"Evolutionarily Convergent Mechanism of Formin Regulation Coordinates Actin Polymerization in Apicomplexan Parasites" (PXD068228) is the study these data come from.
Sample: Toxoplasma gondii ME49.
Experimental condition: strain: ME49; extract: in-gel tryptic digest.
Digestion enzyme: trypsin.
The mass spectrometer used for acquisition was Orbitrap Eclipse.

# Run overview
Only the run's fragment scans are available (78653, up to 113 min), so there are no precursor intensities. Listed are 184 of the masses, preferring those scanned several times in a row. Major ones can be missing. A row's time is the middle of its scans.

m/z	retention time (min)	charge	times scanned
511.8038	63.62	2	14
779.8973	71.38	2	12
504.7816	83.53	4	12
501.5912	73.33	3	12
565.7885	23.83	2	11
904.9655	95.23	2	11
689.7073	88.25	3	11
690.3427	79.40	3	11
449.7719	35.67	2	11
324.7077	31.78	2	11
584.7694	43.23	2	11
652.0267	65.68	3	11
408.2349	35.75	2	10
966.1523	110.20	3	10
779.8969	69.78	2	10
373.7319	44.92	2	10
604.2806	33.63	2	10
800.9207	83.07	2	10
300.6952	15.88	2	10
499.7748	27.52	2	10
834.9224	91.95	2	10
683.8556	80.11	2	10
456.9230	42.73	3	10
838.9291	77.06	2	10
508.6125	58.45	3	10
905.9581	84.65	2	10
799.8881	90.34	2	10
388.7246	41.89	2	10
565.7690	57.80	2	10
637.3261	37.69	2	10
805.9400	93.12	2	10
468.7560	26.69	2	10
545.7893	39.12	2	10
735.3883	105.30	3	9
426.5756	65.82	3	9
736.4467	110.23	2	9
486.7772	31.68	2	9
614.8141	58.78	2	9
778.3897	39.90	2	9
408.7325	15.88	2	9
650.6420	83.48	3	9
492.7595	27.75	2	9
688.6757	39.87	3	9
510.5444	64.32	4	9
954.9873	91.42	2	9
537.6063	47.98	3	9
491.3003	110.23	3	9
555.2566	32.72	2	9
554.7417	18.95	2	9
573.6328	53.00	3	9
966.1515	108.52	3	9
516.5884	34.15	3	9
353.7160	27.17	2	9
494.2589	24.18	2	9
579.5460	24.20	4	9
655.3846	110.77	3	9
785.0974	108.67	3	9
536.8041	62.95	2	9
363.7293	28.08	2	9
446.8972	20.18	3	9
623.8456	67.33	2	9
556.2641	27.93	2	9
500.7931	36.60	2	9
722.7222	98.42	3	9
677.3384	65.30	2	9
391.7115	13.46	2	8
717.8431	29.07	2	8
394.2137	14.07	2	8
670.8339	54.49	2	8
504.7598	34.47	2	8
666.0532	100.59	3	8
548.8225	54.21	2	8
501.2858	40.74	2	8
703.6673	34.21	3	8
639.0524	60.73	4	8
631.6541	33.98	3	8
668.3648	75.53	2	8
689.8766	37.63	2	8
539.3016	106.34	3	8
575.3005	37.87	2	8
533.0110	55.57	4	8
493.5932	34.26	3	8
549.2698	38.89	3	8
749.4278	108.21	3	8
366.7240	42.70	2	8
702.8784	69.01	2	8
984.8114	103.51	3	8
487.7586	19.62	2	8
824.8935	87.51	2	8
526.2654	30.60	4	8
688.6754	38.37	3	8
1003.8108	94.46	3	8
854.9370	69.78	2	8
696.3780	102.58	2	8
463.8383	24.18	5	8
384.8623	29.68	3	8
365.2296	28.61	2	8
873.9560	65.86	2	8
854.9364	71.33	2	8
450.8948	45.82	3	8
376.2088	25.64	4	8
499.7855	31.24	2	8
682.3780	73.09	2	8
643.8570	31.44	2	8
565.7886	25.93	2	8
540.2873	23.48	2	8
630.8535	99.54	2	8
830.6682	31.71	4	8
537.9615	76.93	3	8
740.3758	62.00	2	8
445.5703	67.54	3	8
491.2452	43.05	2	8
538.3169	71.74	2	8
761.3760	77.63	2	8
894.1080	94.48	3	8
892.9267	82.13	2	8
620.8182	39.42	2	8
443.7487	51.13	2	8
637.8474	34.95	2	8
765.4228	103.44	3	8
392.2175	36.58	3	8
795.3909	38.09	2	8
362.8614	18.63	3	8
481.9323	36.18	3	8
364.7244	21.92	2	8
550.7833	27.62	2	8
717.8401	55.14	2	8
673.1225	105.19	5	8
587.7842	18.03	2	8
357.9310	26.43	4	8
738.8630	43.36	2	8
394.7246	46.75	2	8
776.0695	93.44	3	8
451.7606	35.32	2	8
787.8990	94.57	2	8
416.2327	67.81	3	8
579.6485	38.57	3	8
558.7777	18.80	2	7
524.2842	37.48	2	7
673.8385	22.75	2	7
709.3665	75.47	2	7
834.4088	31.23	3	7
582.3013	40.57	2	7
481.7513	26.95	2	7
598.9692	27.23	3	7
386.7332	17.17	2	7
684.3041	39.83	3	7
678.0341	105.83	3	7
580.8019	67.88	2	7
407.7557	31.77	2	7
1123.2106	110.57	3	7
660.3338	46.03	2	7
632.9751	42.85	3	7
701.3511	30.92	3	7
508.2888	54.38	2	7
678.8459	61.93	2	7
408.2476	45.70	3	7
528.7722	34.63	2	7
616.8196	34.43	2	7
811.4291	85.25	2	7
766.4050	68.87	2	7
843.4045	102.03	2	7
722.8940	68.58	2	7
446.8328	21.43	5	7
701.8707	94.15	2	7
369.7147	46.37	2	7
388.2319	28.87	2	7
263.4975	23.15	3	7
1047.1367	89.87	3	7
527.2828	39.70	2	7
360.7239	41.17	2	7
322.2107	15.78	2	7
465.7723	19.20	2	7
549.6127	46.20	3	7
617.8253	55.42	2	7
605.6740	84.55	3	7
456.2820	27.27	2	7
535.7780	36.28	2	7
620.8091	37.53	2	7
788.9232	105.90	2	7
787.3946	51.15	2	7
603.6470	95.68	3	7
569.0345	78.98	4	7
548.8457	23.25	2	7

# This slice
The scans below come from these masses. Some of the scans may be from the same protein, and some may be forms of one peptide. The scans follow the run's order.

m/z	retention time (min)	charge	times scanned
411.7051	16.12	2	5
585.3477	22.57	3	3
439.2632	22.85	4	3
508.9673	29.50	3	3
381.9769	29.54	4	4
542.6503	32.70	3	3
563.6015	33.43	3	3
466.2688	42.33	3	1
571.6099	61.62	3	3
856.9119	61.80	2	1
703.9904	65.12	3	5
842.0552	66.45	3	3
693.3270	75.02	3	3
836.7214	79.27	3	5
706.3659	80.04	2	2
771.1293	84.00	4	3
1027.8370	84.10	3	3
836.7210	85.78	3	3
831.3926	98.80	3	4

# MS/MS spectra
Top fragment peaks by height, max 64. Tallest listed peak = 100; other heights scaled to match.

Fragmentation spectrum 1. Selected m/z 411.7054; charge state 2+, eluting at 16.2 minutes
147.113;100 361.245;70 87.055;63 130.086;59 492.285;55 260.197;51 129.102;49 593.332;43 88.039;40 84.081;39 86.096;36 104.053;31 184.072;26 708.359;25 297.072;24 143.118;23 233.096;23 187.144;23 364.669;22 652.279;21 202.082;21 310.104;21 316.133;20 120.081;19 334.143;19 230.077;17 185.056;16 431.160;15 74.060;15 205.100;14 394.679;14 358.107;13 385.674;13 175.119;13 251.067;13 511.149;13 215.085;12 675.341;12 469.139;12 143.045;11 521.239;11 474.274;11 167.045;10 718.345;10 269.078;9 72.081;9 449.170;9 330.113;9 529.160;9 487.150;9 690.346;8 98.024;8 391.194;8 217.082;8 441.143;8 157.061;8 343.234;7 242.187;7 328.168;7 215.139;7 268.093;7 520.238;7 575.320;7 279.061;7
Fragment annotation: 74.06: imm. T, 84.08: imm. K-NH3, 86.10: imm. L/I, 87.06: a1, 88.04: imm. D, 104.05: imm. M, 129.10: y1-H2O, 130.09: y1-NH3, 147.11: y1, 187.14: int TI-CO, 202.08: a2, 205.10: int TM-CO, 215.09: int TM-H2O, 215.14: int TI, 217.08: int DT, 230.08: b2, 233.10: int TM, 242.19: y2-H2O, 260.20: y2, 316.13: int TMT-H2O, 334.14: int TMT, 343.23: y3-H2O, 361.25: y3, 449.17: int DTMT, 474.27: y4-H2O, 492.29: y4, 575.32: y5-H2O, 593.33: y5, 690.35: y6-H2O, 708.36: y6
Possible peptides:
* NDTMTIK [confident]

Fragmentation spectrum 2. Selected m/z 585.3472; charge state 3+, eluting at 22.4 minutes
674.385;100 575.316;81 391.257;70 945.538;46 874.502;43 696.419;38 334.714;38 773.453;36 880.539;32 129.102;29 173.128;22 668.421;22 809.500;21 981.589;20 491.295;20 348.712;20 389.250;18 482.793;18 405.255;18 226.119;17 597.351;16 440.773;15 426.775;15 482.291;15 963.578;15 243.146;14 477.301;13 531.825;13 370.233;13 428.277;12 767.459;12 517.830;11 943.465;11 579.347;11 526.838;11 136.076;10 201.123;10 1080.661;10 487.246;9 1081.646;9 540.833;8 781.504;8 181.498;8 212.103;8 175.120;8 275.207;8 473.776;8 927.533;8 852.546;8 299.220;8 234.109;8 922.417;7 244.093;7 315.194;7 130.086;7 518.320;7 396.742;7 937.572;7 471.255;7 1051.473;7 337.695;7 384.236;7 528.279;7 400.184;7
Fragment annotation: 129.10: y1-H2O, 130.09: y1-NH3, 173.13: int TV-CO, 201.12: int TV, 212.10: int PN, 243.15: int NK, 244.09: int EN, 275.21: y2, 337.70: y6²⁺, 348.71: b6²⁺, 389.25: y3, 396.74: b7-NH3²⁺, 400.18: int VGEN, 405.26: b7²⁺, 440.77: b8²⁺, 482.29: b9-H2O²⁺, 482.79: b9-H2O²⁺ M+1, 491.30: b9²⁺, 531.83: b10-H2O²⁺, 540.83: b10²⁺, 575.32: y5, 579.35: y11²⁺, 597.35: b5, 668.42: a6, 674.39: y6, 696.42: b6, 773.45: y7, 781.50: a7, 809.50: b7, 852.55: a8, 874.50: y8, 880.54: b8, 927.53: y9-H2O, 945.54: y9, 963.58: b9-H2O, 981.59: b9, 1080.66: b10
Possible peptides:
* TKRPNVLATVVGENKK [confident]

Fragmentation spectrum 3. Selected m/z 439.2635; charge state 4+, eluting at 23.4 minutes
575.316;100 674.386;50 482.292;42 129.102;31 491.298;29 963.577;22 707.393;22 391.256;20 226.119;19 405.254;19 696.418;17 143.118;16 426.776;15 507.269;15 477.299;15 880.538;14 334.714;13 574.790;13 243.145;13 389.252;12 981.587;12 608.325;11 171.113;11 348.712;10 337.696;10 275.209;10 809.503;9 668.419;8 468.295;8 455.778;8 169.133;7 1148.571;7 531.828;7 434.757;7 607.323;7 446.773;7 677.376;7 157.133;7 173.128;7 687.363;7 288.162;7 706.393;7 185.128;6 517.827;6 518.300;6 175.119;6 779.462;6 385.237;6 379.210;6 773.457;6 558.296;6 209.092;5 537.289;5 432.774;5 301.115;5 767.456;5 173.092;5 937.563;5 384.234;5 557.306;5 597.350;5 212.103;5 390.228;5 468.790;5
Same neutral mass as scan 2, at another charge. The peaks in common include that scan's b9, b9²⁺, y2, y3, y5, y6, y6²⁺ and y7.
Fragment annotation: 129.10: y1-H2O, 157.13: int LA-CO, 173.09: int AT, 185.13: int LA, 212.10: int PN, 243.15: int NK, 275.21: y2, 288.16: y5²⁺, 301.12: int GEN, 337.70: y6²⁺, 348.71: b6²⁺, 389.25: y3, 405.25: b7²⁺, 434.76: parent-H2O⁴⁺, 482.29: b9-H2O²⁺, 491.30: b9²⁺, 518.30: y4, 531.83: b10-H2O²⁺, 557.31: y5-H2O, 575.32: y5, 597.35: b5, 668.42: a6, 674.39: y6, 696.42: b6, 773.46: y7, 809.50: b7, 880.54: b8, 963.58: b9-H2O, 981.59: b9
Possible peptides:
* TKRPNVLATVVGENKK [confident]

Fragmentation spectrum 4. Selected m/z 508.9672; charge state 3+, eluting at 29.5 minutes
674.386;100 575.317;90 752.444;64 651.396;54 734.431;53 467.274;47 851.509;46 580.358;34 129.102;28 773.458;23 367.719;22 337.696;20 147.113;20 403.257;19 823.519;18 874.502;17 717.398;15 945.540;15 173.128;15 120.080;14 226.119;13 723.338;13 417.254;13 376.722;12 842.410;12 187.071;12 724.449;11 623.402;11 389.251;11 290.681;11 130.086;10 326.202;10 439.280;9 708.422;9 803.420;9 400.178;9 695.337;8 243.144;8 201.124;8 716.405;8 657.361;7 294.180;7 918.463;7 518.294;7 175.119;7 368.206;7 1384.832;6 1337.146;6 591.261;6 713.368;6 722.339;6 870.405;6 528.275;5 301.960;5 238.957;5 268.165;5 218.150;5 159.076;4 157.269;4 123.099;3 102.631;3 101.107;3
Against scan 2, this peptide measures about 229.14 Da lighter. Shared peaks include scan 2's y3, y5, y6, y6²⁺, y7, y8 and y9. Shifted by that mass, divided by the ion's charge: that scan's b5 to 368.21 (b3 here), b6 to 467.27 (b4 here), b7 to 580.36 (b5 here), b7²⁺ to 290.68 (b5²⁺ here), b8 to 651.40 (b6 here).
Fragment annotation: 101.11: imm. K, 129.10: y1-H2O, 130.09: y1-NH3, 147.11: y1, 159.08: int GE-CO, 173.13: int TV-CO, 187.07: int GE, 201.12: int TV, 243.14: int NK, 290.68: b5²⁺, 326.20: b6²⁺, 337.70: y6²⁺, 367.72: b7-H2O²⁺, 368.21: b3, 376.72: b7²⁺, 389.25: y3, 417.25: b8-H2O²⁺, 439.28: a4, 467.27: b4, 518.29: y4, 575.32: y5, 580.36: b5, 623.40: a6, 651.40: b6, 657.36: y6-NH3, 674.39: y6, 724.45: a7, 734.43: b7-H2O, 752.44: b7, 773.46: y7, 823.52: a8, 851.51: b8, 874.50: y8, 945.54: y9
Possible peptides:
* RPNVLATVVGENKK [confident]

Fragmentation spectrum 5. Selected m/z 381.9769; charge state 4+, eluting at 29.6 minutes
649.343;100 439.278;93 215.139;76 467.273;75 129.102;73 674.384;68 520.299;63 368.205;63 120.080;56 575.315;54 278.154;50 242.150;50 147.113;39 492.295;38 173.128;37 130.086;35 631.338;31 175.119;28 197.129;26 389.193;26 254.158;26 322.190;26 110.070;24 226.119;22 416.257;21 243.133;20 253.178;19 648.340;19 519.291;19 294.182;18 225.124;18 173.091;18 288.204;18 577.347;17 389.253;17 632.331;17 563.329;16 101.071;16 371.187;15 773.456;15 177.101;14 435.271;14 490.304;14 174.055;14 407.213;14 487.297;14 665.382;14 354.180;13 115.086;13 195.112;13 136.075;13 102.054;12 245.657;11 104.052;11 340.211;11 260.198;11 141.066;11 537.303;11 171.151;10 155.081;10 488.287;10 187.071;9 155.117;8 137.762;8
The same neutral mass as scan 4, in a different charge state and at about the same time. Recurring here: scan 4's b3, b4, y1, y3, y5, y6 and y7.
Fragment annotation: 102.05: imm. E, 129.10: y1-H2O, 130.09: y1-NH3, 147.11: y1, 254.16: b2, 340.21: a3, 368.21: b3, 389.25: y3, 439.28: a4, 467.27: b4, 563.33: b5-NH3, 575.32: y5, 674.38: y6, 773.46: y7
Possible peptides:
* RPNVLATVVGENKK [confident]

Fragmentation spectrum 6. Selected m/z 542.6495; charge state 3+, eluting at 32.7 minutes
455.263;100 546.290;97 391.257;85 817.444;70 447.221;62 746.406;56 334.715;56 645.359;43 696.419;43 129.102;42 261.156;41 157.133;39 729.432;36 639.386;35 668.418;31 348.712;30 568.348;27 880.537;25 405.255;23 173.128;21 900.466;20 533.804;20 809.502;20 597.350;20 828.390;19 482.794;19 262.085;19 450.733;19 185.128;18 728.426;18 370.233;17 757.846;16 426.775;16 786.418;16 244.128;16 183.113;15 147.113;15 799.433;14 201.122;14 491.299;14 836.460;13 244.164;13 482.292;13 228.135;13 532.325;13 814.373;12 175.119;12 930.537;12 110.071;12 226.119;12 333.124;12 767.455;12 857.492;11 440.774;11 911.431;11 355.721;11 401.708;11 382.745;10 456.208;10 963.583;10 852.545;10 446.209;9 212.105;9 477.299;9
Against scan 2, the neutral mass is about 128.09 Da lighter. The peaks in common include scan 2's b5, b6, b6²⁺, b7, b7²⁺, b8, b8²⁺ and b9²⁺. Moved by the same mass: scan 2's y2 to 147.11 (y1 here), y3 to 261.16 (y2 here), y5 to 447.22 (y4 here), y6 to 546.29 (y5 here), y7 to 645.36 (y6 here).
Fragment annotation: 129.10: y1-H2O, 147.11: y1, 173.13: int TV-CO, 183.11: int TV-H2O, 201.12: int TV, 212.11: int PN, 244.13: y2-NH3, 261.16: y2, 348.71: b6²⁺, 405.26: b7²⁺, 440.77: b8²⁺, 447.22: y4, 482.29: b9-H2O²⁺, 491.30: b9²⁺, 532.33: b10-NH3²⁺, 546.29: y5, 597.35: b5, 645.36: y6, 668.42: a6, 696.42: b6, 746.41: y7, 799.43: y8-H2O, 809.50: b7, 817.44: y8, 852.55: a8, 880.54: b8, 930.54: y9, 963.58: b9-H2O
Possible peptides:
* TKRPNVLATVVGENK [confident]
Another precursor seems to contribute: ALNM[Oxidation]AIPGGPK [z=2] - 185.13: b2, 244.16: y2, 446.21: b4, 455.26: y5, 568.35: y6, 639.39: y7, 786.42: y8, 900.47: y9

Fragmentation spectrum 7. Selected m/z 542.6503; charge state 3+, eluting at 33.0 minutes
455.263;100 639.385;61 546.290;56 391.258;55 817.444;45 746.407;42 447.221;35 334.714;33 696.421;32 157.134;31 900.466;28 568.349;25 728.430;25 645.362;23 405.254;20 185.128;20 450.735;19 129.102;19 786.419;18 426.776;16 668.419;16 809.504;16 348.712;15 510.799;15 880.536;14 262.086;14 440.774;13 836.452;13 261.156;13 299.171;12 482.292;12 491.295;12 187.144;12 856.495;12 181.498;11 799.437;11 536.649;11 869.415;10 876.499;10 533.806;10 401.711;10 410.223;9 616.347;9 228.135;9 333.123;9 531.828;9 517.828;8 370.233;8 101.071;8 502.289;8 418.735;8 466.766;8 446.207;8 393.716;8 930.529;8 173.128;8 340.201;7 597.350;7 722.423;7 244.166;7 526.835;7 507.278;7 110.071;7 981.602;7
The same precursor as scan 6 and at about the same time. The peaks in common include scan 6's b9²⁺, y2, y4, y5, y6, y7, y8 and y9.
Fragment annotation: 129.10: y1-H2O, 261.16: y2, 340.20: b6-NH3²⁺, 348.71: b6²⁺, 405.25: b7²⁺, 440.77: b8²⁺, 447.22: y4, 482.29: b9-H2O²⁺, 491.30: b9²⁺, 531.83: b10-H2O²⁺, 536.65: parent-H2O³⁺, 546.29: y5, 597.35: b5, 645.36: y6, 668.42: a6, 696.42: b6, 746.41: y7, 799.44: y8-H2O, 809.50: b7, 817.44: y8, 880.54: b8, 930.53: y9
Possible peptides:
* TKRPNVLATVVGENK [confident]
Another precursor seems to contribute: ALNM[Oxidation]AIPGGPK [z=2] - 185.13: b2, 244.17: y2, 299.17: b3, 446.21: b4, 455.26: y5, 568.35: y6, 639.39: y7, 786.42: y8, 900.47: y9

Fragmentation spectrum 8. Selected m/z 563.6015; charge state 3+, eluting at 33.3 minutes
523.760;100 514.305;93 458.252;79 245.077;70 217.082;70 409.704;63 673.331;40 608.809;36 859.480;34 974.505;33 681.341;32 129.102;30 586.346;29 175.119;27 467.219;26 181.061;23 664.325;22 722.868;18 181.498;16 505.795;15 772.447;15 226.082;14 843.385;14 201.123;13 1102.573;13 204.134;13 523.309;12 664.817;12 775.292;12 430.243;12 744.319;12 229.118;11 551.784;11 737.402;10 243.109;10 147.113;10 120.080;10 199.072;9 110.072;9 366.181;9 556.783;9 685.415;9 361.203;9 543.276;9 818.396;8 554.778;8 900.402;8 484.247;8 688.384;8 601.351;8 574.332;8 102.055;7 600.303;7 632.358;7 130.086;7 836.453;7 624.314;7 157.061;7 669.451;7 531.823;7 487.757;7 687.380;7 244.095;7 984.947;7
Fragment annotation: 102.06: imm. E, 175.12: y1, 201.12: int EV-CO, 217.08: a2, 226.08: int EN-H2O, 229.12: int EV, 243.11: int NQ, 244.10: int EN, 245.08: b2, 361.20: y2, 430.24: y7²⁺, 458.25: y3, 487.76: y8²⁺, 543.28: y9-NH3²⁺, 551.78: y9²⁺, 586.35: y4, 608.81: y10²⁺, 664.33: y11-H2O²⁺, 664.82: y11-NH3²⁺, 673.33: y11²⁺, 685.42: y5, 722.87: y12²⁺, 772.45: y6, 859.48: y7, 974.51: y8, 1102.57: y9
Possible peptides:
* DEVENQDSSVKPWR [confident]

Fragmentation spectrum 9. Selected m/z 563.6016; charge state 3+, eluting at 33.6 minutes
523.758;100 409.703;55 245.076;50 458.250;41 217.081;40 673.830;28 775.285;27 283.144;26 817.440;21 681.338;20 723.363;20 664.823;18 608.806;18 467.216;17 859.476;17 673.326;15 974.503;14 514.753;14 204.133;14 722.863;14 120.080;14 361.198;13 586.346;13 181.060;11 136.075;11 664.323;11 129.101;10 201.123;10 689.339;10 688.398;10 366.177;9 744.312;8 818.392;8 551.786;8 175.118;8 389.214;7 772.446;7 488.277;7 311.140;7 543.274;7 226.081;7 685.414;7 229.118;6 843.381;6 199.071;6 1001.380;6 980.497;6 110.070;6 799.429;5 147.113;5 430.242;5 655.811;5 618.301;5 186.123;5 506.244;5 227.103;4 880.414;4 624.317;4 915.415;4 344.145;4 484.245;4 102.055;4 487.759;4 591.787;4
The same precursor as scan 8 and at about the same time. Recurring here: scan 8's y7, y7²⁺, y8, y8²⁺, y9²⁺, y10²⁺, y11²⁺ and y12²⁺.
Fragment annotation: 102.06: imm. E, 175.12: y1, 217.08: a2, 245.08: b2, 344.15: b3, 361.20: y2, 430.24: y7²⁺, 458.25: y3, 487.76: y8²⁺, 543.27: y9-NH3²⁺, 551.79: y9²⁺, 586.35: y4, 608.81: y10²⁺, 664.32: y11-H2O²⁺, 673.33: y11²⁺, 685.41: y5, 722.86: y12²⁺, 723.36: y12²⁺ M+1, 772.45: y6, 859.48: y7, 974.50: y8
Possible peptides:
* DEVENQDSSVKPWR [confident]
Another precursor seems to contribute: FYETVVNQK [z=2] - 147.11: y1, 311.14: b2, 389.21: y3, 688.40: y6, 817.44: y7, 980.50: y8

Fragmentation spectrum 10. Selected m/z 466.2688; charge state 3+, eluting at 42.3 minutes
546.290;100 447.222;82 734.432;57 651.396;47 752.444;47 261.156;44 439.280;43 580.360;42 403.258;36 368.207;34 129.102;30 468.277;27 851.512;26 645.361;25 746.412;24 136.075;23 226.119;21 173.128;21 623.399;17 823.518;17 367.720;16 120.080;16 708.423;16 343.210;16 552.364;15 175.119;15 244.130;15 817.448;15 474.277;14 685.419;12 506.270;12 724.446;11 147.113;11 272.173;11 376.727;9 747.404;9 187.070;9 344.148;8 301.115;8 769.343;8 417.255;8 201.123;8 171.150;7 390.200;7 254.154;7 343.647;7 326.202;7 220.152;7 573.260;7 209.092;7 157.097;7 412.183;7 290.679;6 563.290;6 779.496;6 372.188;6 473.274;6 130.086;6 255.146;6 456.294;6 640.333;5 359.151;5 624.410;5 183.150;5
Relative to scan 5, the neutral mass is about 128.09 Da lighter. Shared peaks include scan 5's b3 and y1. Shifted by that mass: that scan's y3 to 261.16 (y2 here), y5 to 447.22 (y4 here), y6 to 546.29 (y5 here), y7 to 645.36 (y6 here).
Fragment annotation: 129.10: y1-H2O, 130.09: y1-NH3, 147.11: y1, 157.10: int VG, 173.13: int TV-CO, 187.07: int GE, 201.12: int TV, 244.13: y2-NH3, 261.16: y2, 290.68: b5²⁺, 301.12: int GEN, 326.20: b6²⁺, 367.72: b7-H2O²⁺, 368.21: b3, 372.19: y3-H2O, 376.73: b7²⁺, 390.20: y3, 417.26: b8-H2O²⁺, 447.22: y4, 546.29: y5, 552.36: a5, 580.36: b5, 623.40: a6, 645.36: y6, 651.40: b6, 724.45: a7, 734.43: b7-H2O, 746.41: y7, 752.44: b7, 817.45: y8, 823.52: a8, 851.51: b8
Possible peptides:
* RPNVLATVVGENK [confident]

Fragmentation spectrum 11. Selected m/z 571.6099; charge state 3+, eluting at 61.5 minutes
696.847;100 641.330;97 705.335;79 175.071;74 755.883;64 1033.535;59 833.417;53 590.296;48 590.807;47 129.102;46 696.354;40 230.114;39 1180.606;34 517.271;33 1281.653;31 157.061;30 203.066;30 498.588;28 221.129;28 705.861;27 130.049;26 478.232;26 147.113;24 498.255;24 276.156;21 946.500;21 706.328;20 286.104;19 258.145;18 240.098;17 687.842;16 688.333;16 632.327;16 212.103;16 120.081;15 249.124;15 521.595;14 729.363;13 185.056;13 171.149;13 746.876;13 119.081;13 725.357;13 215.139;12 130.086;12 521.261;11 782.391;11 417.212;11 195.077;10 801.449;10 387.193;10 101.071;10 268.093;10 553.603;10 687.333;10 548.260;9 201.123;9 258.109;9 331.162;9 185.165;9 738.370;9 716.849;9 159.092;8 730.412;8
Fragment annotation: 101.07: imm. Q, 120.08: imm. F, 129.10: y1-H2O, 130.09: y1-NH3, 147.11: y1, 159.09: imm. W, 175.07: a2, 185.06: b2-H2O, 201.12: int SL, 203.07: b2, 212.10: int TQ-H2O, 221.13: int TF-CO, 230.11: int TQ, 240.10: int QE-H2O, 249.12: int TF, 258.11: int QE, 258.15: y2-H2O, 276.16: y2, 286.10: b3-H2O, 331.16: int TQT, 387.19: y3-NH3, 417.21: y6²⁺, 478.23: int TQTF, 517.27: y8²⁺, 590.30: y4, 590.81: y9²⁺, 632.33: y10-H2O²⁺, 641.33: y10²⁺, 696.35: y11-H2O²⁺, 696.85: y11-NH3²⁺, 746.88: y12-H2O²⁺, 755.88: y12²⁺, 833.42: y6, 946.50: y7, 1033.54: y8, 1180.61: y9, 1281.65: y10
Possible peptides:
* DSTQTFSLKDWQEK [confident]

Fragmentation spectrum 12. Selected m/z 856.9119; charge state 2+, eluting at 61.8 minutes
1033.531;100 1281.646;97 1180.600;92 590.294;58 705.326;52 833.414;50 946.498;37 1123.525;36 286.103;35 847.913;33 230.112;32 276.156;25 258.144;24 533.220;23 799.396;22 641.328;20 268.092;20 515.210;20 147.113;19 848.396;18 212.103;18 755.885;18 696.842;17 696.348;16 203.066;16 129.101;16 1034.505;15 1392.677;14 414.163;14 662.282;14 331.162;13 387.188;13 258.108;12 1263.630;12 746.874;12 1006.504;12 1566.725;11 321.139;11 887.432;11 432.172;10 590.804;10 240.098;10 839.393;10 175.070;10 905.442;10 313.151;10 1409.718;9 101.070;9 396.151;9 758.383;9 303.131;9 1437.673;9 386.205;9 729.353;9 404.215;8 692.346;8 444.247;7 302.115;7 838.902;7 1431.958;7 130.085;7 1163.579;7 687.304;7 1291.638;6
Same neutral mass as scan 11, in a different charge state and at about the same time. Shared peaks include that scan's y6, y7, y8, y9, y9²⁺, y10, y10²⁺ and y12²⁺.
Fragment annotation: 101.07: imm. Q, 129.10: y1-H2O, 130.09: y1-NH3, 147.11: y1, 175.07: a2, 203.07: b2, 212.10: int TQ-H2O, 230.11: int TQ, 240.10: int QE-H2O, 258.11: int QE, 258.14: y2-H2O, 276.16: y2, 286.10: b3-H2O, 302.12: int DW, 313.15: int TQT-H2O, 331.16: int TQT, 386.21: y3-H2O, 387.19: y3-NH3, 404.22: y3, 414.16: b4-H2O, 432.17: b4, 444.25: int SLKD, 515.21: b5-H2O, 533.22: b5, 590.29: y4, 590.80: y9²⁺, 641.33: y10²⁺, 662.28: b6-H2O, 687.30: y5-H2O, 696.35: y11-H2O²⁺, 696.84: y11-NH3²⁺, 705.33: y5, 746.87: y12-H2O²⁺, 755.89: y12²⁺, 799.40: y13²⁺, 833.41: y6, 847.91: parent-H2O²⁺, 848.40: parent-NH3²⁺, 946.50: y7, 1033.53: y8, 1123.53: b10, 1163.58: y9-NH3, 1180.60: y9, 1263.63: y10-H2O, 1281.65: y10, 1392.68: y11-NH3, 1409.72: y11, 1437.67: b12, 1566.73: b13
Possible peptides:
* DSTQTFSLKDWQEK [confident]

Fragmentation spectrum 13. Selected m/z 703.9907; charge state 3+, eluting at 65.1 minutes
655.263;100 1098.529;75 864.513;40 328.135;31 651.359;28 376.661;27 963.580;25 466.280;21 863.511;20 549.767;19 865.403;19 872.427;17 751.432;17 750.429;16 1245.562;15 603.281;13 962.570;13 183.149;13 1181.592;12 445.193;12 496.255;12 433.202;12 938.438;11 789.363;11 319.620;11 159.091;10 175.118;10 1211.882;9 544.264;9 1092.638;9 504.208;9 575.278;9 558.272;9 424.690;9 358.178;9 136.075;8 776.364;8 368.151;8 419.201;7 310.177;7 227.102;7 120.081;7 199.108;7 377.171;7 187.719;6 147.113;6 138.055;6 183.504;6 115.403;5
Fragment annotation: 136.08: imm. Y, 147.11: y1, 159.09: imm. W, 199.11: int PE-CO, 227.10: int PE, 310.18: y2, 319.62: b5-NH3²⁺, 328.14: b5²⁺, 358.18: int PLM[Oxidation], 368.15: b6-NH3²⁺, 376.66: b6²⁺, 424.69: b7-NH3²⁺, 433.20: b7²⁺, 496.26: y3, 504.21: int PEYN, 549.77: y8²⁺, 603.28: int PEYNV, 655.26: b5, 776.36: y12-H2O²⁺, 789.36: int PEYNVW, 865.40: b7, 872.43: y6, 1098.53: y8, 1245.56: y9
Possible peptides:
* M[Oxidation]HQQNPLM[Oxidation]PEYNVWYK [confident]
Another precursor seems to contribute: SDLEVIVPEHLR [z=2] - 175.12: y1, 445.19: b4, 544.26: b5, 651.36: y5, 750.43: y6, 863.51: y7

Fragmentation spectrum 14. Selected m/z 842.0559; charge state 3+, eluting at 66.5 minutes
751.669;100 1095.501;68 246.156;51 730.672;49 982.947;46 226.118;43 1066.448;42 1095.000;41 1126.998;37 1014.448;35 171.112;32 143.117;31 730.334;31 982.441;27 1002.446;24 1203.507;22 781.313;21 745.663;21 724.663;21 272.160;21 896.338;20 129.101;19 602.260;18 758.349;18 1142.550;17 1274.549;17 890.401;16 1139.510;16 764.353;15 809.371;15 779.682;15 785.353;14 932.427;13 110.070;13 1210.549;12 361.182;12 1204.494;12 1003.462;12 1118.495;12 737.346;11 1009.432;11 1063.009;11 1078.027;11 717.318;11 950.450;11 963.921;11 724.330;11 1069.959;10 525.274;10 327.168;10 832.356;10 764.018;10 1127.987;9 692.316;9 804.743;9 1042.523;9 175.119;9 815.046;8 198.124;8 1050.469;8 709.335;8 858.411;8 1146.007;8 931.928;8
Fragment annotation: 110.07: imm. H, 143.12: a2, 171.11: b2, 175.12: y1, 246.16: y2, 272.16: b3, 327.17: int TPQ, 361.18: y3, 602.26: y11²⁺, 717.32: y7-CH4SO, 751.67: y20³⁺, 758.35: y14²⁺, 781.31: y7, 785.35: y21³⁺, 890.40: y16²⁺, 896.34: y8, 963.92: y17²⁺, 982.44: y18-CH4SO²⁺, 982.95: y18-CH4SO²⁺ M+1, 1002.45: y10-CH4SO, 1009.43: y9, 1014.45: y18²⁺, 1066.45: y10, 1069.96: y19-NH3²⁺, 1095.00: y20-CH4SO²⁺, 1095.50: y20-CH4SO²⁺ M+1, 1118.50: y20-NH3²⁺, 1127.00: y20²⁺, 1139.51: y11-CH4SO, 1203.51: y11, 1210.55: y12-CH4SO, 1274.55: y12
Possible peptides:
* GLTPQTM[Oxidation]YTQIAHGIDSAM[Oxidation]DDAR [confident]

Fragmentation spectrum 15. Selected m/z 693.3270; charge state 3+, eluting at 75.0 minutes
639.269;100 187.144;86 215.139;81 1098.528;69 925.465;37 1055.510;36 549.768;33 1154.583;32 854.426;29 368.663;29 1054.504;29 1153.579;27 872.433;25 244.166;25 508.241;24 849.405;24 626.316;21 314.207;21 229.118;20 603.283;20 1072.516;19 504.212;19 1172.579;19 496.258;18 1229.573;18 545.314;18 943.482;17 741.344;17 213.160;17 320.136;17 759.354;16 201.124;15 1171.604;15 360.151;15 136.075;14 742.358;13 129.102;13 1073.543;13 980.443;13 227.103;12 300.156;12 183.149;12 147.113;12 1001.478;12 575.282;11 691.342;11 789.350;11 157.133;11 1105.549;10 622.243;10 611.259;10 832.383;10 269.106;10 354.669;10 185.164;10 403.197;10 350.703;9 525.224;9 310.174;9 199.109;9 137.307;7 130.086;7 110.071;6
Against scan 13, this peptide measures about 31.99 Da lighter. Shared peaks include that scan's y1, y2, y3, y6, y8 and y8²⁺.
Fragment annotation: 110.07: imm. H, 129.10: y1-H2O, 130.09: y1-NH3, 136.08: imm. Y, 147.11: y1, 269.11: b2, 310.17: y2, 320.14: b5²⁺, 360.15: b6-NH3²⁺, 368.66: b6²⁺, 496.26: y3, 504.21: int PEYN, 525.22: b4, 549.77: y8²⁺, 622.24: b5-NH3, 639.27: b5, 832.38: b7-NH3, 849.41: b7, 872.43: y6, 980.44: b8, 1001.48: y7, 1098.53: y8, 1229.57: y9
Possible peptides:
* MHQQNPLMPEYNVWYK [confident]

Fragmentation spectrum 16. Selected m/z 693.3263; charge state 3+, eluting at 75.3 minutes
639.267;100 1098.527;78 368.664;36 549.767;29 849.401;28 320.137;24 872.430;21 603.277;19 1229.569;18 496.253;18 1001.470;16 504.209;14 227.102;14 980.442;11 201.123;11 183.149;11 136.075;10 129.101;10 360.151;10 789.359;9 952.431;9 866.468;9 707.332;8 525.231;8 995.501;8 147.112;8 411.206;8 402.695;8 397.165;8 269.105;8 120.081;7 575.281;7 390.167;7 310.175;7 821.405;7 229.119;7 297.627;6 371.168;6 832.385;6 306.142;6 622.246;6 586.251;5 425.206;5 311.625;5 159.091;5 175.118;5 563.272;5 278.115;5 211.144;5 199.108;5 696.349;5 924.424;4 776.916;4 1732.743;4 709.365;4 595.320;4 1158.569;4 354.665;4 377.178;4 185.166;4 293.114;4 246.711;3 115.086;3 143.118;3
The same precursor as scan 15 and at about the same time. The peaks in common include scan 15's y1, y2, y3, y6, y7, y8, y8²⁺ and y9.
Fragment annotation: 129.10: y1-H2O, 136.08: imm. Y, 147.11: y1, 159.09: imm. W, 183.15: int PL-CO, 199.11: int PE-CO, 211.14: int PL, 227.10: int PE, 269.11: b2, 278.12: int YN, 293.11: int EY, 310.18: y2, 311.63: b5-NH3²⁺, 320.14: b5²⁺, 360.15: b6-NH3²⁺, 368.66: b6²⁺, 371.17: int QQN, 377.18: int YNV, 390.17: int PEY, 397.17: b3, 425.21: b7²⁺, 496.25: y3, 504.21: int PEYN, 525.23: b4, 549.77: y8²⁺, 595.32: y4, 603.28: int PEYNV, 622.25: b5-NH3, 639.27: b5, 709.37: y5, 789.36: int PEYNVW, 821.41: a7, 832.39: b7-NH3, 849.40: b7, 872.43: y6, 980.44: b8, 1001.47: y7, 1098.53: y8, 1229.57: y9
Possible peptides:
* MHQQNPLMPEYNVWYK [confident]

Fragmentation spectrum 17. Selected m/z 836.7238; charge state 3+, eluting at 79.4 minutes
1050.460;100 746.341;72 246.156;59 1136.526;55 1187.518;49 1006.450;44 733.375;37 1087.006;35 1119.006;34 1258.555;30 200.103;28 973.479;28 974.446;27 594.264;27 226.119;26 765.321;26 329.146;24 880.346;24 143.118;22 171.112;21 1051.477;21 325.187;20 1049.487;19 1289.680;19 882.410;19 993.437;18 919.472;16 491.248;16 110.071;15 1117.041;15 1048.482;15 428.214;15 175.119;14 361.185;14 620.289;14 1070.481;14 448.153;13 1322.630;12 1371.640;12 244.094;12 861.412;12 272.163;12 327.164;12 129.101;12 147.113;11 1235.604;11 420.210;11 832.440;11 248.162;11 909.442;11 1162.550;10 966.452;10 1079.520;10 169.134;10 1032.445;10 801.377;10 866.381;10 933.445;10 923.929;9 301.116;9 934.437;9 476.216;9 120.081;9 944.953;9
Against scan 14, the neutral mass is about 16.00 Da lighter. Recurring here: scan 14's b2, b3, y1, y2 and y3. Shifted by that mass: scan 14's y7 to 765.32, y8 to 880.35, y9 to 993.44, y10 to 1050.46, y11 to 1187.52.
Fragment annotation: 110.07: imm. H, 143.12: a2, 171.11: b2, 175.12: y1, 226.12: int PQ, 246.16: y2, 272.16: b3, 361.19: y3, 428.21: int TPQT, 476.22: y4, 594.26: y11²⁺, 746.34: y20³⁺, 765.32: y7, 880.35: y8, 882.41: y16²⁺, 974.45: y18-CH4SO²⁺, 993.44: y9, 1006.45: y18²⁺, 1032.45: y10-H2O, 1050.46: y10, 1070.48: y19²⁺, 1087.01: y20-CH4SO²⁺, 1119.01: y20²⁺, 1187.52: y11, 1258.56: y12, 1371.64: y13
Possible peptides:
* GLTPQTM[Oxidation]YTQIAHGIDSAMDDAR [confident]
Another precursor seems to contribute: NADM[Oxidation]PEDLQQDAIDC[Carbamidomethyl]ANQALEK [z=3] - 147.11: y1, 301.12: b3, 448.15: b4, 933.45: y8, 1048.48: y9

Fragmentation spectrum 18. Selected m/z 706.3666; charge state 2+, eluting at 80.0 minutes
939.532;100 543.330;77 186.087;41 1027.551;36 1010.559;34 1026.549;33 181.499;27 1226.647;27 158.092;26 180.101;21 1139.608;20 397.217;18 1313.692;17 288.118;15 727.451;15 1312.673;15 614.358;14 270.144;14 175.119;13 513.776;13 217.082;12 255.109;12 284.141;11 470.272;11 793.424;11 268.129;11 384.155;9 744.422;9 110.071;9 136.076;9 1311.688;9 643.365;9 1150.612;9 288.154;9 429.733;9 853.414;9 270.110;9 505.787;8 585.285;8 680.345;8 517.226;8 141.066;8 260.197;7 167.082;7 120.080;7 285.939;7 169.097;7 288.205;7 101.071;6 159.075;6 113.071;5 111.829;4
Fragment annotation: 141.07: int AS-H2O, 158.09: a2, 159.08: int AS, 169.10: int AP, 186.09: b2, 217.08: int SE, 255.11: b3-H2O, 260.20: y2, 270.11: int ASE-H2O, 284.14: int PW, 288.12: int ASE, 384.16: b4-H2O, 470.27: y8²⁺, 505.79: y9²⁺, 543.33: y4, 680.35: int PDLAPW, 727.45: y6, 939.53: y8, 1010.56: y9, 1139.61: y10, 1226.65: y11
Possible peptides:
* NASEAPDLAPWLK [confident]
Another precursor seems to contribute: SSIIQQHNLQVIM[Oxidation]PSTPANTFHALR [z=4] - 175.12: y1, 288.15: b3, 288.21: y2, 643.37: y5, 1026.55: y9, 1311.69: y12

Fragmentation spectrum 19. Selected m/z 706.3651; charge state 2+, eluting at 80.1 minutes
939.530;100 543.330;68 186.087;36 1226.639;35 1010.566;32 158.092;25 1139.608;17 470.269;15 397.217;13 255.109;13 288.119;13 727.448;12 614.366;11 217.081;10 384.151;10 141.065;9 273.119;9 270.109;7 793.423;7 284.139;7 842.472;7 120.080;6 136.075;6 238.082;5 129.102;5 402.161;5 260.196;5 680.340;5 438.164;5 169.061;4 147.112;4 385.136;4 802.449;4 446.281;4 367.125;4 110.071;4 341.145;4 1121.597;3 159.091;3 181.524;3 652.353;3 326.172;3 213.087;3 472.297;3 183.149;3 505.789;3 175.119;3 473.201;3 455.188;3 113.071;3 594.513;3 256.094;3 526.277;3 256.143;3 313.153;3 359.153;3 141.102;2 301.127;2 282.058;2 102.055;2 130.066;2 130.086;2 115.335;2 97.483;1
The same precursor as scan 18 and at about the same time. Recurring here: that scan's y4, y6, y8, y8²⁺, y9, y9²⁺, y10 and y11.
Fragment annotation: 102.06: imm. E, 129.10: y1-H2O, 130.09: y1-NH3, 147.11: y1, 158.09: a2, 159.09: imm. W, 169.06: b2-NH3, 186.09: b2, 213.09: int PD, 217.08: int SE, 255.11: b3-H2O, 256.09: b3-NH3, 256.14: int PW-CO, 260.20: y2, 270.11: int ASE-H2O, 273.12: b3, 284.14: int PW, 288.12: int ASE, 326.17: int PDL, 359.15: int ASEA, 384.15: b4-H2O, 385.14: b4-NH3, 402.16: b4, 446.28: y3, 455.19: b5-H2O, 470.27: y8²⁺, 473.20: b5, 505.79: y9²⁺, 543.33: y4, 614.37: y5, 680.34: int PDLAPW, 727.45: y6, 842.47: y7, 939.53: y8, 1010.57: y9, 1121.60: y10-H2O, 1139.61: y10, 1226.64: y11
Possible peptides:
* NASEAPDLAPWLK [confident]

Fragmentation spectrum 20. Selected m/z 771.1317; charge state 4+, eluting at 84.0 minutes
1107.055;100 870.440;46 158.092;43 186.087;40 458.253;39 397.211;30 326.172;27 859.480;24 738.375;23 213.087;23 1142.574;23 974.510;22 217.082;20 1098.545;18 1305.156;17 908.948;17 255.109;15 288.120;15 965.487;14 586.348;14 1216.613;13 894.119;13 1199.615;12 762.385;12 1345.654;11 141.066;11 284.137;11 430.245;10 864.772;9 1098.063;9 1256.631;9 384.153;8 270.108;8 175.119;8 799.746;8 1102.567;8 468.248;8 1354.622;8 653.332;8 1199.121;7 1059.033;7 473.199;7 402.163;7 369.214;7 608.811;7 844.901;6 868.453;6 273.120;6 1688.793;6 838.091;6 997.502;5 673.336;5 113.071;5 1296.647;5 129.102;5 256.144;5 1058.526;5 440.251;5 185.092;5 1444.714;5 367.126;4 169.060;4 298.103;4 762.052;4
Compared with scan 9, this peptide measures about 1392.71 Da heavier. The peaks in common include that scan's y1, y3, y4, y7, y7²⁺, y8, y10²⁺ and y11²⁺.
Fragment annotation: 158.09: a2, 169.06: b2-NH3, 175.12: y1, 185.09: int PD-CO, 186.09: b2, 213.09: int PD, 217.08: int SE, 255.11: b3-H2O, 270.11: int ASE-H2O, 273.12: b3, 288.12: int ASE, 326.17: int PDL, 384.15: b4-H2O, 397.21: int APDL, 402.16: b4, 430.25: y7²⁺, 458.25: y3, 473.20: b5, 586.35: y4, 608.81: y10²⁺, 673.34: y11²⁺, 738.38: y18³⁺, 762.05: y19³⁺, 799.75: y20³⁺, 838.09: y21³⁺, 844.90: y14²⁺, 859.48: y7, 870.44: y22³⁺, 894.12: y23³⁺, 908.95: y15²⁺, 965.49: y16²⁺, 974.51: y8, 1058.53: y17²⁺, 1059.03: y17²⁺ M+1, 1098.55: y18-NH3²⁺, 1102.57: y9, 1107.06: y18²⁺, 1142.57: y19²⁺, 1199.12: y20²⁺, 1199.62: y20²⁺ M+1, 1216.61: y10, 1256.63: y21²⁺, 1296.65: y22-NH3²⁺, 1305.16: y22²⁺, 1345.65: y11, 1444.71: y12, 1688.79: y14
Possible peptides:
* NASEAPDLAPWLKDEVENQDSSVKPWR [confident]

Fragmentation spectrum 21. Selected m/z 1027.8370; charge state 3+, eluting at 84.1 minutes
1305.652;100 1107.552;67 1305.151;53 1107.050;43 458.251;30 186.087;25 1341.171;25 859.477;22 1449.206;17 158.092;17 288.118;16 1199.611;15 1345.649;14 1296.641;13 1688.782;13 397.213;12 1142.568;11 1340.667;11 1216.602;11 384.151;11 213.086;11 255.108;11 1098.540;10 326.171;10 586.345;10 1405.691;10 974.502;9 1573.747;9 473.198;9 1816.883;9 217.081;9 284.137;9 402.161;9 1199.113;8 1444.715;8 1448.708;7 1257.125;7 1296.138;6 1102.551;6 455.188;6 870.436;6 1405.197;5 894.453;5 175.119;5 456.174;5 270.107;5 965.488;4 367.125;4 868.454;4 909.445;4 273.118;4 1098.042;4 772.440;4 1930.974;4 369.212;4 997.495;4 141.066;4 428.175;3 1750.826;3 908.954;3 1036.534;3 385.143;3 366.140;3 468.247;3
The same neutral mass as scan 20, in a different charge state and at about the same time. Recurring here: that scan's y11, y12, y14, y16²⁺, y18²⁺, y19²⁺, y20²⁺ and y22²⁺.
Fragment annotation: 158.09: a2, 175.12: y1, 186.09: b2, 213.09: int PD, 217.08: int SE, 255.11: b3-H2O, 270.11: int ASE-H2O, 273.12: b3, 284.14: int PW, 288.12: int ASE, 326.17: int PDL, 384.15: b4-H2O, 402.16: b4, 455.19: b5-H2O, 456.17: b5-NH3, 458.25: y3, 473.20: b5, 586.35: y4, 772.44: y6, 859.48: y7, 965.49: y16²⁺, 974.50: y8, 1098.04: y18-H2O²⁺, 1098.54: y18-NH3²⁺, 1102.55: y9, 1107.05: y18²⁺, 1107.55: y18²⁺ M+1, 1142.57: y19²⁺, 1199.11: y20²⁺, 1199.61: y20²⁺ M+1, 1216.60: y10, 1296.14: y22-H2O²⁺, 1296.64: y22-NH3²⁺, 1305.15: y22²⁺, 1305.65: y22²⁺ M+1, 1340.67: y23²⁺, 1341.17: y23²⁺ M+1, 1345.65: y11, 1405.20: y24²⁺, 1405.69: y24²⁺ M+1, 1444.72: y12, 1448.71: y25²⁺, 1449.21: y25²⁺ M+1, 1573.75: y13, 1688.78: y14, 1816.88: y15
Possible peptides:
* NASEAPDLAPWLKDEVENQDSSVKPWR [confident]

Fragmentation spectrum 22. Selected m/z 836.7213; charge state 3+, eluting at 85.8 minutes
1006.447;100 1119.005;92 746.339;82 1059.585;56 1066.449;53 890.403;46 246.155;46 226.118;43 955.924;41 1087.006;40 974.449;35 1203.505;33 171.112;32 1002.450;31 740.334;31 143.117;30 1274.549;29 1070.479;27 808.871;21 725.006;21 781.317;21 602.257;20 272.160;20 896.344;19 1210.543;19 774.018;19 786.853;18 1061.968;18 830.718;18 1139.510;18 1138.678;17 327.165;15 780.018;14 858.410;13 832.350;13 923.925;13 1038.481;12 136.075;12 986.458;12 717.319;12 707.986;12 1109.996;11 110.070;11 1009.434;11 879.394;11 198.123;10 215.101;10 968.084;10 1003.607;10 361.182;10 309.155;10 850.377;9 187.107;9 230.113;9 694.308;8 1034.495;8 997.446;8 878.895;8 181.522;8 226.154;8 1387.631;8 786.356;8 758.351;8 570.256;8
Same precursor as scan 17, but 6 min later. A modification may sit on another residue here, which would move the fragments between the two sites. Shared peaks include that scan's b2, b3, y2, y3, y18²⁺, y19²⁺, y20²⁺ and y20³⁺.
Fragment annotation: 110.07: imm. H, 136.08: imm. Y, 143.12: a2, 171.11: b2, 198.12: int PQ-CO, 226.12: int PQ, 230.11: int QT, 246.16: y2, 272.16: b3, 309.16: int TPQ-H2O, 327.17: int TPQ, 361.18: y3, 570.26: y11-CH4SO²⁺, 602.26: y11²⁺, 717.32: y7-CH4SO, 746.34: y20³⁺, 758.35: y14²⁺, 780.02: y21³⁺, 781.32: y7, 808.87: y15²⁺, 830.72: parent-H2O³⁺, 832.35: y8-CH4SO, 890.40: y16²⁺, 896.34: y8, 923.93: y17-CH4SO²⁺, 955.92: y17²⁺, 974.45: y18-CH4SO²⁺, 997.45: y18-H2O²⁺, 1002.45: y10-CH4SO, 1006.45: y18²⁺, 1009.43: y9, 1038.48: y19-CH4SO²⁺, 1061.97: y19-NH3²⁺, 1066.45: y10, 1070.48: y19²⁺, 1087.01: y20-CH4SO²⁺, 1110.00: y20-H2O²⁺, 1119.01: y20²⁺, 1139.51: y11-CH4SO, 1203.51: y11, 1210.54: y12-CH4SO, 1274.55: y12, 1387.63: y13
Possible peptides:
* GLTPQTMYTQIAHGIDSAM[Oxidation]DDAR [confident]

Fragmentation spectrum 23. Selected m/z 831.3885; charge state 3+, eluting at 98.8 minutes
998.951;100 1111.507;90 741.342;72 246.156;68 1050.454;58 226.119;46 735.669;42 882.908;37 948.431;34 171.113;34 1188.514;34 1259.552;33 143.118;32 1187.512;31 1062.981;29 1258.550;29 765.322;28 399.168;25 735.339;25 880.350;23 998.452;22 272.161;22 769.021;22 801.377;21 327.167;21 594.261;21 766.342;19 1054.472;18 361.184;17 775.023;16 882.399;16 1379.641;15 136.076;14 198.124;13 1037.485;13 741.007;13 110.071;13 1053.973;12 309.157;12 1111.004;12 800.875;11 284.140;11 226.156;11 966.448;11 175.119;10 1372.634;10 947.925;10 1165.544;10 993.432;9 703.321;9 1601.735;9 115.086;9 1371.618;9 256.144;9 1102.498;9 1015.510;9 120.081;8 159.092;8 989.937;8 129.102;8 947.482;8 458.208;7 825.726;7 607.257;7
Relative to scan 22, this peptide measures about 16.00 Da lighter. Recurring here: scan 22's b2, b3, y2 and y3. Moved by the same mass: that scan's y7 to 765.32, y8 to 880.35, y9 to 993.43, y10 to 1050.45, y11 to 1187.51.
Fragment annotation: 110.07: imm. H, 136.08: imm. Y, 143.12: a2, 171.11: b2, 175.12: y1, 198.12: int PQ-CO, 226.12: int PQ, 246.16: y2, 272.16: b3, 309.16: int TPQ-H2O, 327.17: int TPQ, 361.18: y3, 458.21: int PQTM, 594.26: y11²⁺, 607.26: y5, 741.01: y20³⁺, 741.34: y14-H2O²⁺, 765.32: y7, 800.88: y15²⁺, 801.38: y15²⁺ M+1, 880.35: y8, 882.40: y16²⁺, 947.93: y17²⁺, 989.94: y18-NH3²⁺, 993.43: y9, 998.45: y18²⁺, 1050.45: y10, 1053.97: y19-NH3²⁺, 1054.47: y19-NH3²⁺ M+1, 1102.50: y20-NH3²⁺, 1111.00: y20²⁺, 1187.51: y11, 1188.51: y11 M+1, 1258.55: y12, 1259.55: y12 M+1
Possible peptides:
* GLTPQTMYTQIAHGIDSAMDDAR [confident]

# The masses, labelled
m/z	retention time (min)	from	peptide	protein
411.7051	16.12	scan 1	NDTMTIK	Serine aminopeptidase S33 domain-containing protein (S8F5C0)
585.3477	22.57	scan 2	TKRPNVLATVVGENKK	Serine aminopeptidase S33 domain-containing protein (S8F5C0)
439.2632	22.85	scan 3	TKRPNVLATVVGENKK	Serine aminopeptidase S33 domain-containing protein (S8F5C0)
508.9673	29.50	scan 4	RPNVLATVVGENKK	Serine aminopeptidase S33 domain-containing protein (S8F5C0)
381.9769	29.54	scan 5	RPNVLATVVGENKK	Serine aminopeptidase S33 domain-containing protein (S8F5C0)
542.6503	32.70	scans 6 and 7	TKRPNVLATVVGENK	Serine aminopeptidase S33 domain-containing protein (S8F5C0)
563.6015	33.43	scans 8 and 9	DEVENQDSSVKPWR	Serine aminopeptidase S33 domain-containing protein (S8F5C0)
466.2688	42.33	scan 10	RPNVLATVVGENK	Serine aminopeptidase S33 domain-containing protein (S8F5C0)
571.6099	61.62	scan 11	DSTQTFSLKDWQEK	Serine aminopeptidase S33 domain-containing protein (S8F5C0)
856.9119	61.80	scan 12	DSTQTFSLKDWQEK	Serine aminopeptidase S33 domain-containing protein (S8F5C0)
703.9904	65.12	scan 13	M[Oxidation]HQQNPLM[Oxidation]PEYNVWYK	Serine aminopeptidase S33 domain-containing protein (S8F5C0)
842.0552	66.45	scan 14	GLTPQTM[Oxidation]YTQIAHGIDSAM[Oxidation]DDAR	Serine aminopeptidase S33 domain-containing protein (S8F5C0)
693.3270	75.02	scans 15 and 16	MHQQNPLMPEYNVWYK	Serine aminopeptidase S33 domain-containing protein (S8F5C0)
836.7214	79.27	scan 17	GLTPQTM[Oxidation]YTQIAHGIDSAMDDAR	Serine aminopeptidase S33 domain-containing protein (S8F5C0)
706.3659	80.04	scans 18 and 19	NASEAPDLAPWLK	Serine aminopeptidase S33 domain-containing protein (S8F5C0)
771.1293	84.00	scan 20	NASEAPDLAPWLKDEVENQDSSVKPWR	Serine aminopeptidase S33 domain-containing protein (S8F5C0)
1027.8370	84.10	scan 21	NASEAPDLAPWLKDEVENQDSSVKPWR	Serine aminopeptidase S33 domain-containing protein (S8F5C0)
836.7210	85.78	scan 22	GLTPQTMYTQIAHGIDSAM[Oxidation]DDAR	Serine aminopeptidase S33 domain-containing protein (S8F5C0)
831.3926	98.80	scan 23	GLTPQTMYTQIAHGIDSAMDDAR	Serine aminopeptidase S33 domain-containing protein (S8F5C0)

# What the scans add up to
- Scans 1, 2, 3, 4, 5, 6, 7, 8, 9, 10, 11, 12, 13, 14, 15, 16, 17, 18, 19, 20, 21, 22 and 23: 11 peptides of Serine aminopeptidase S33 domain-containing protein (TGME49_286580, S8F5C0). These scans cover residues 351-396, 405-418 and 428-470 of its 955 residues.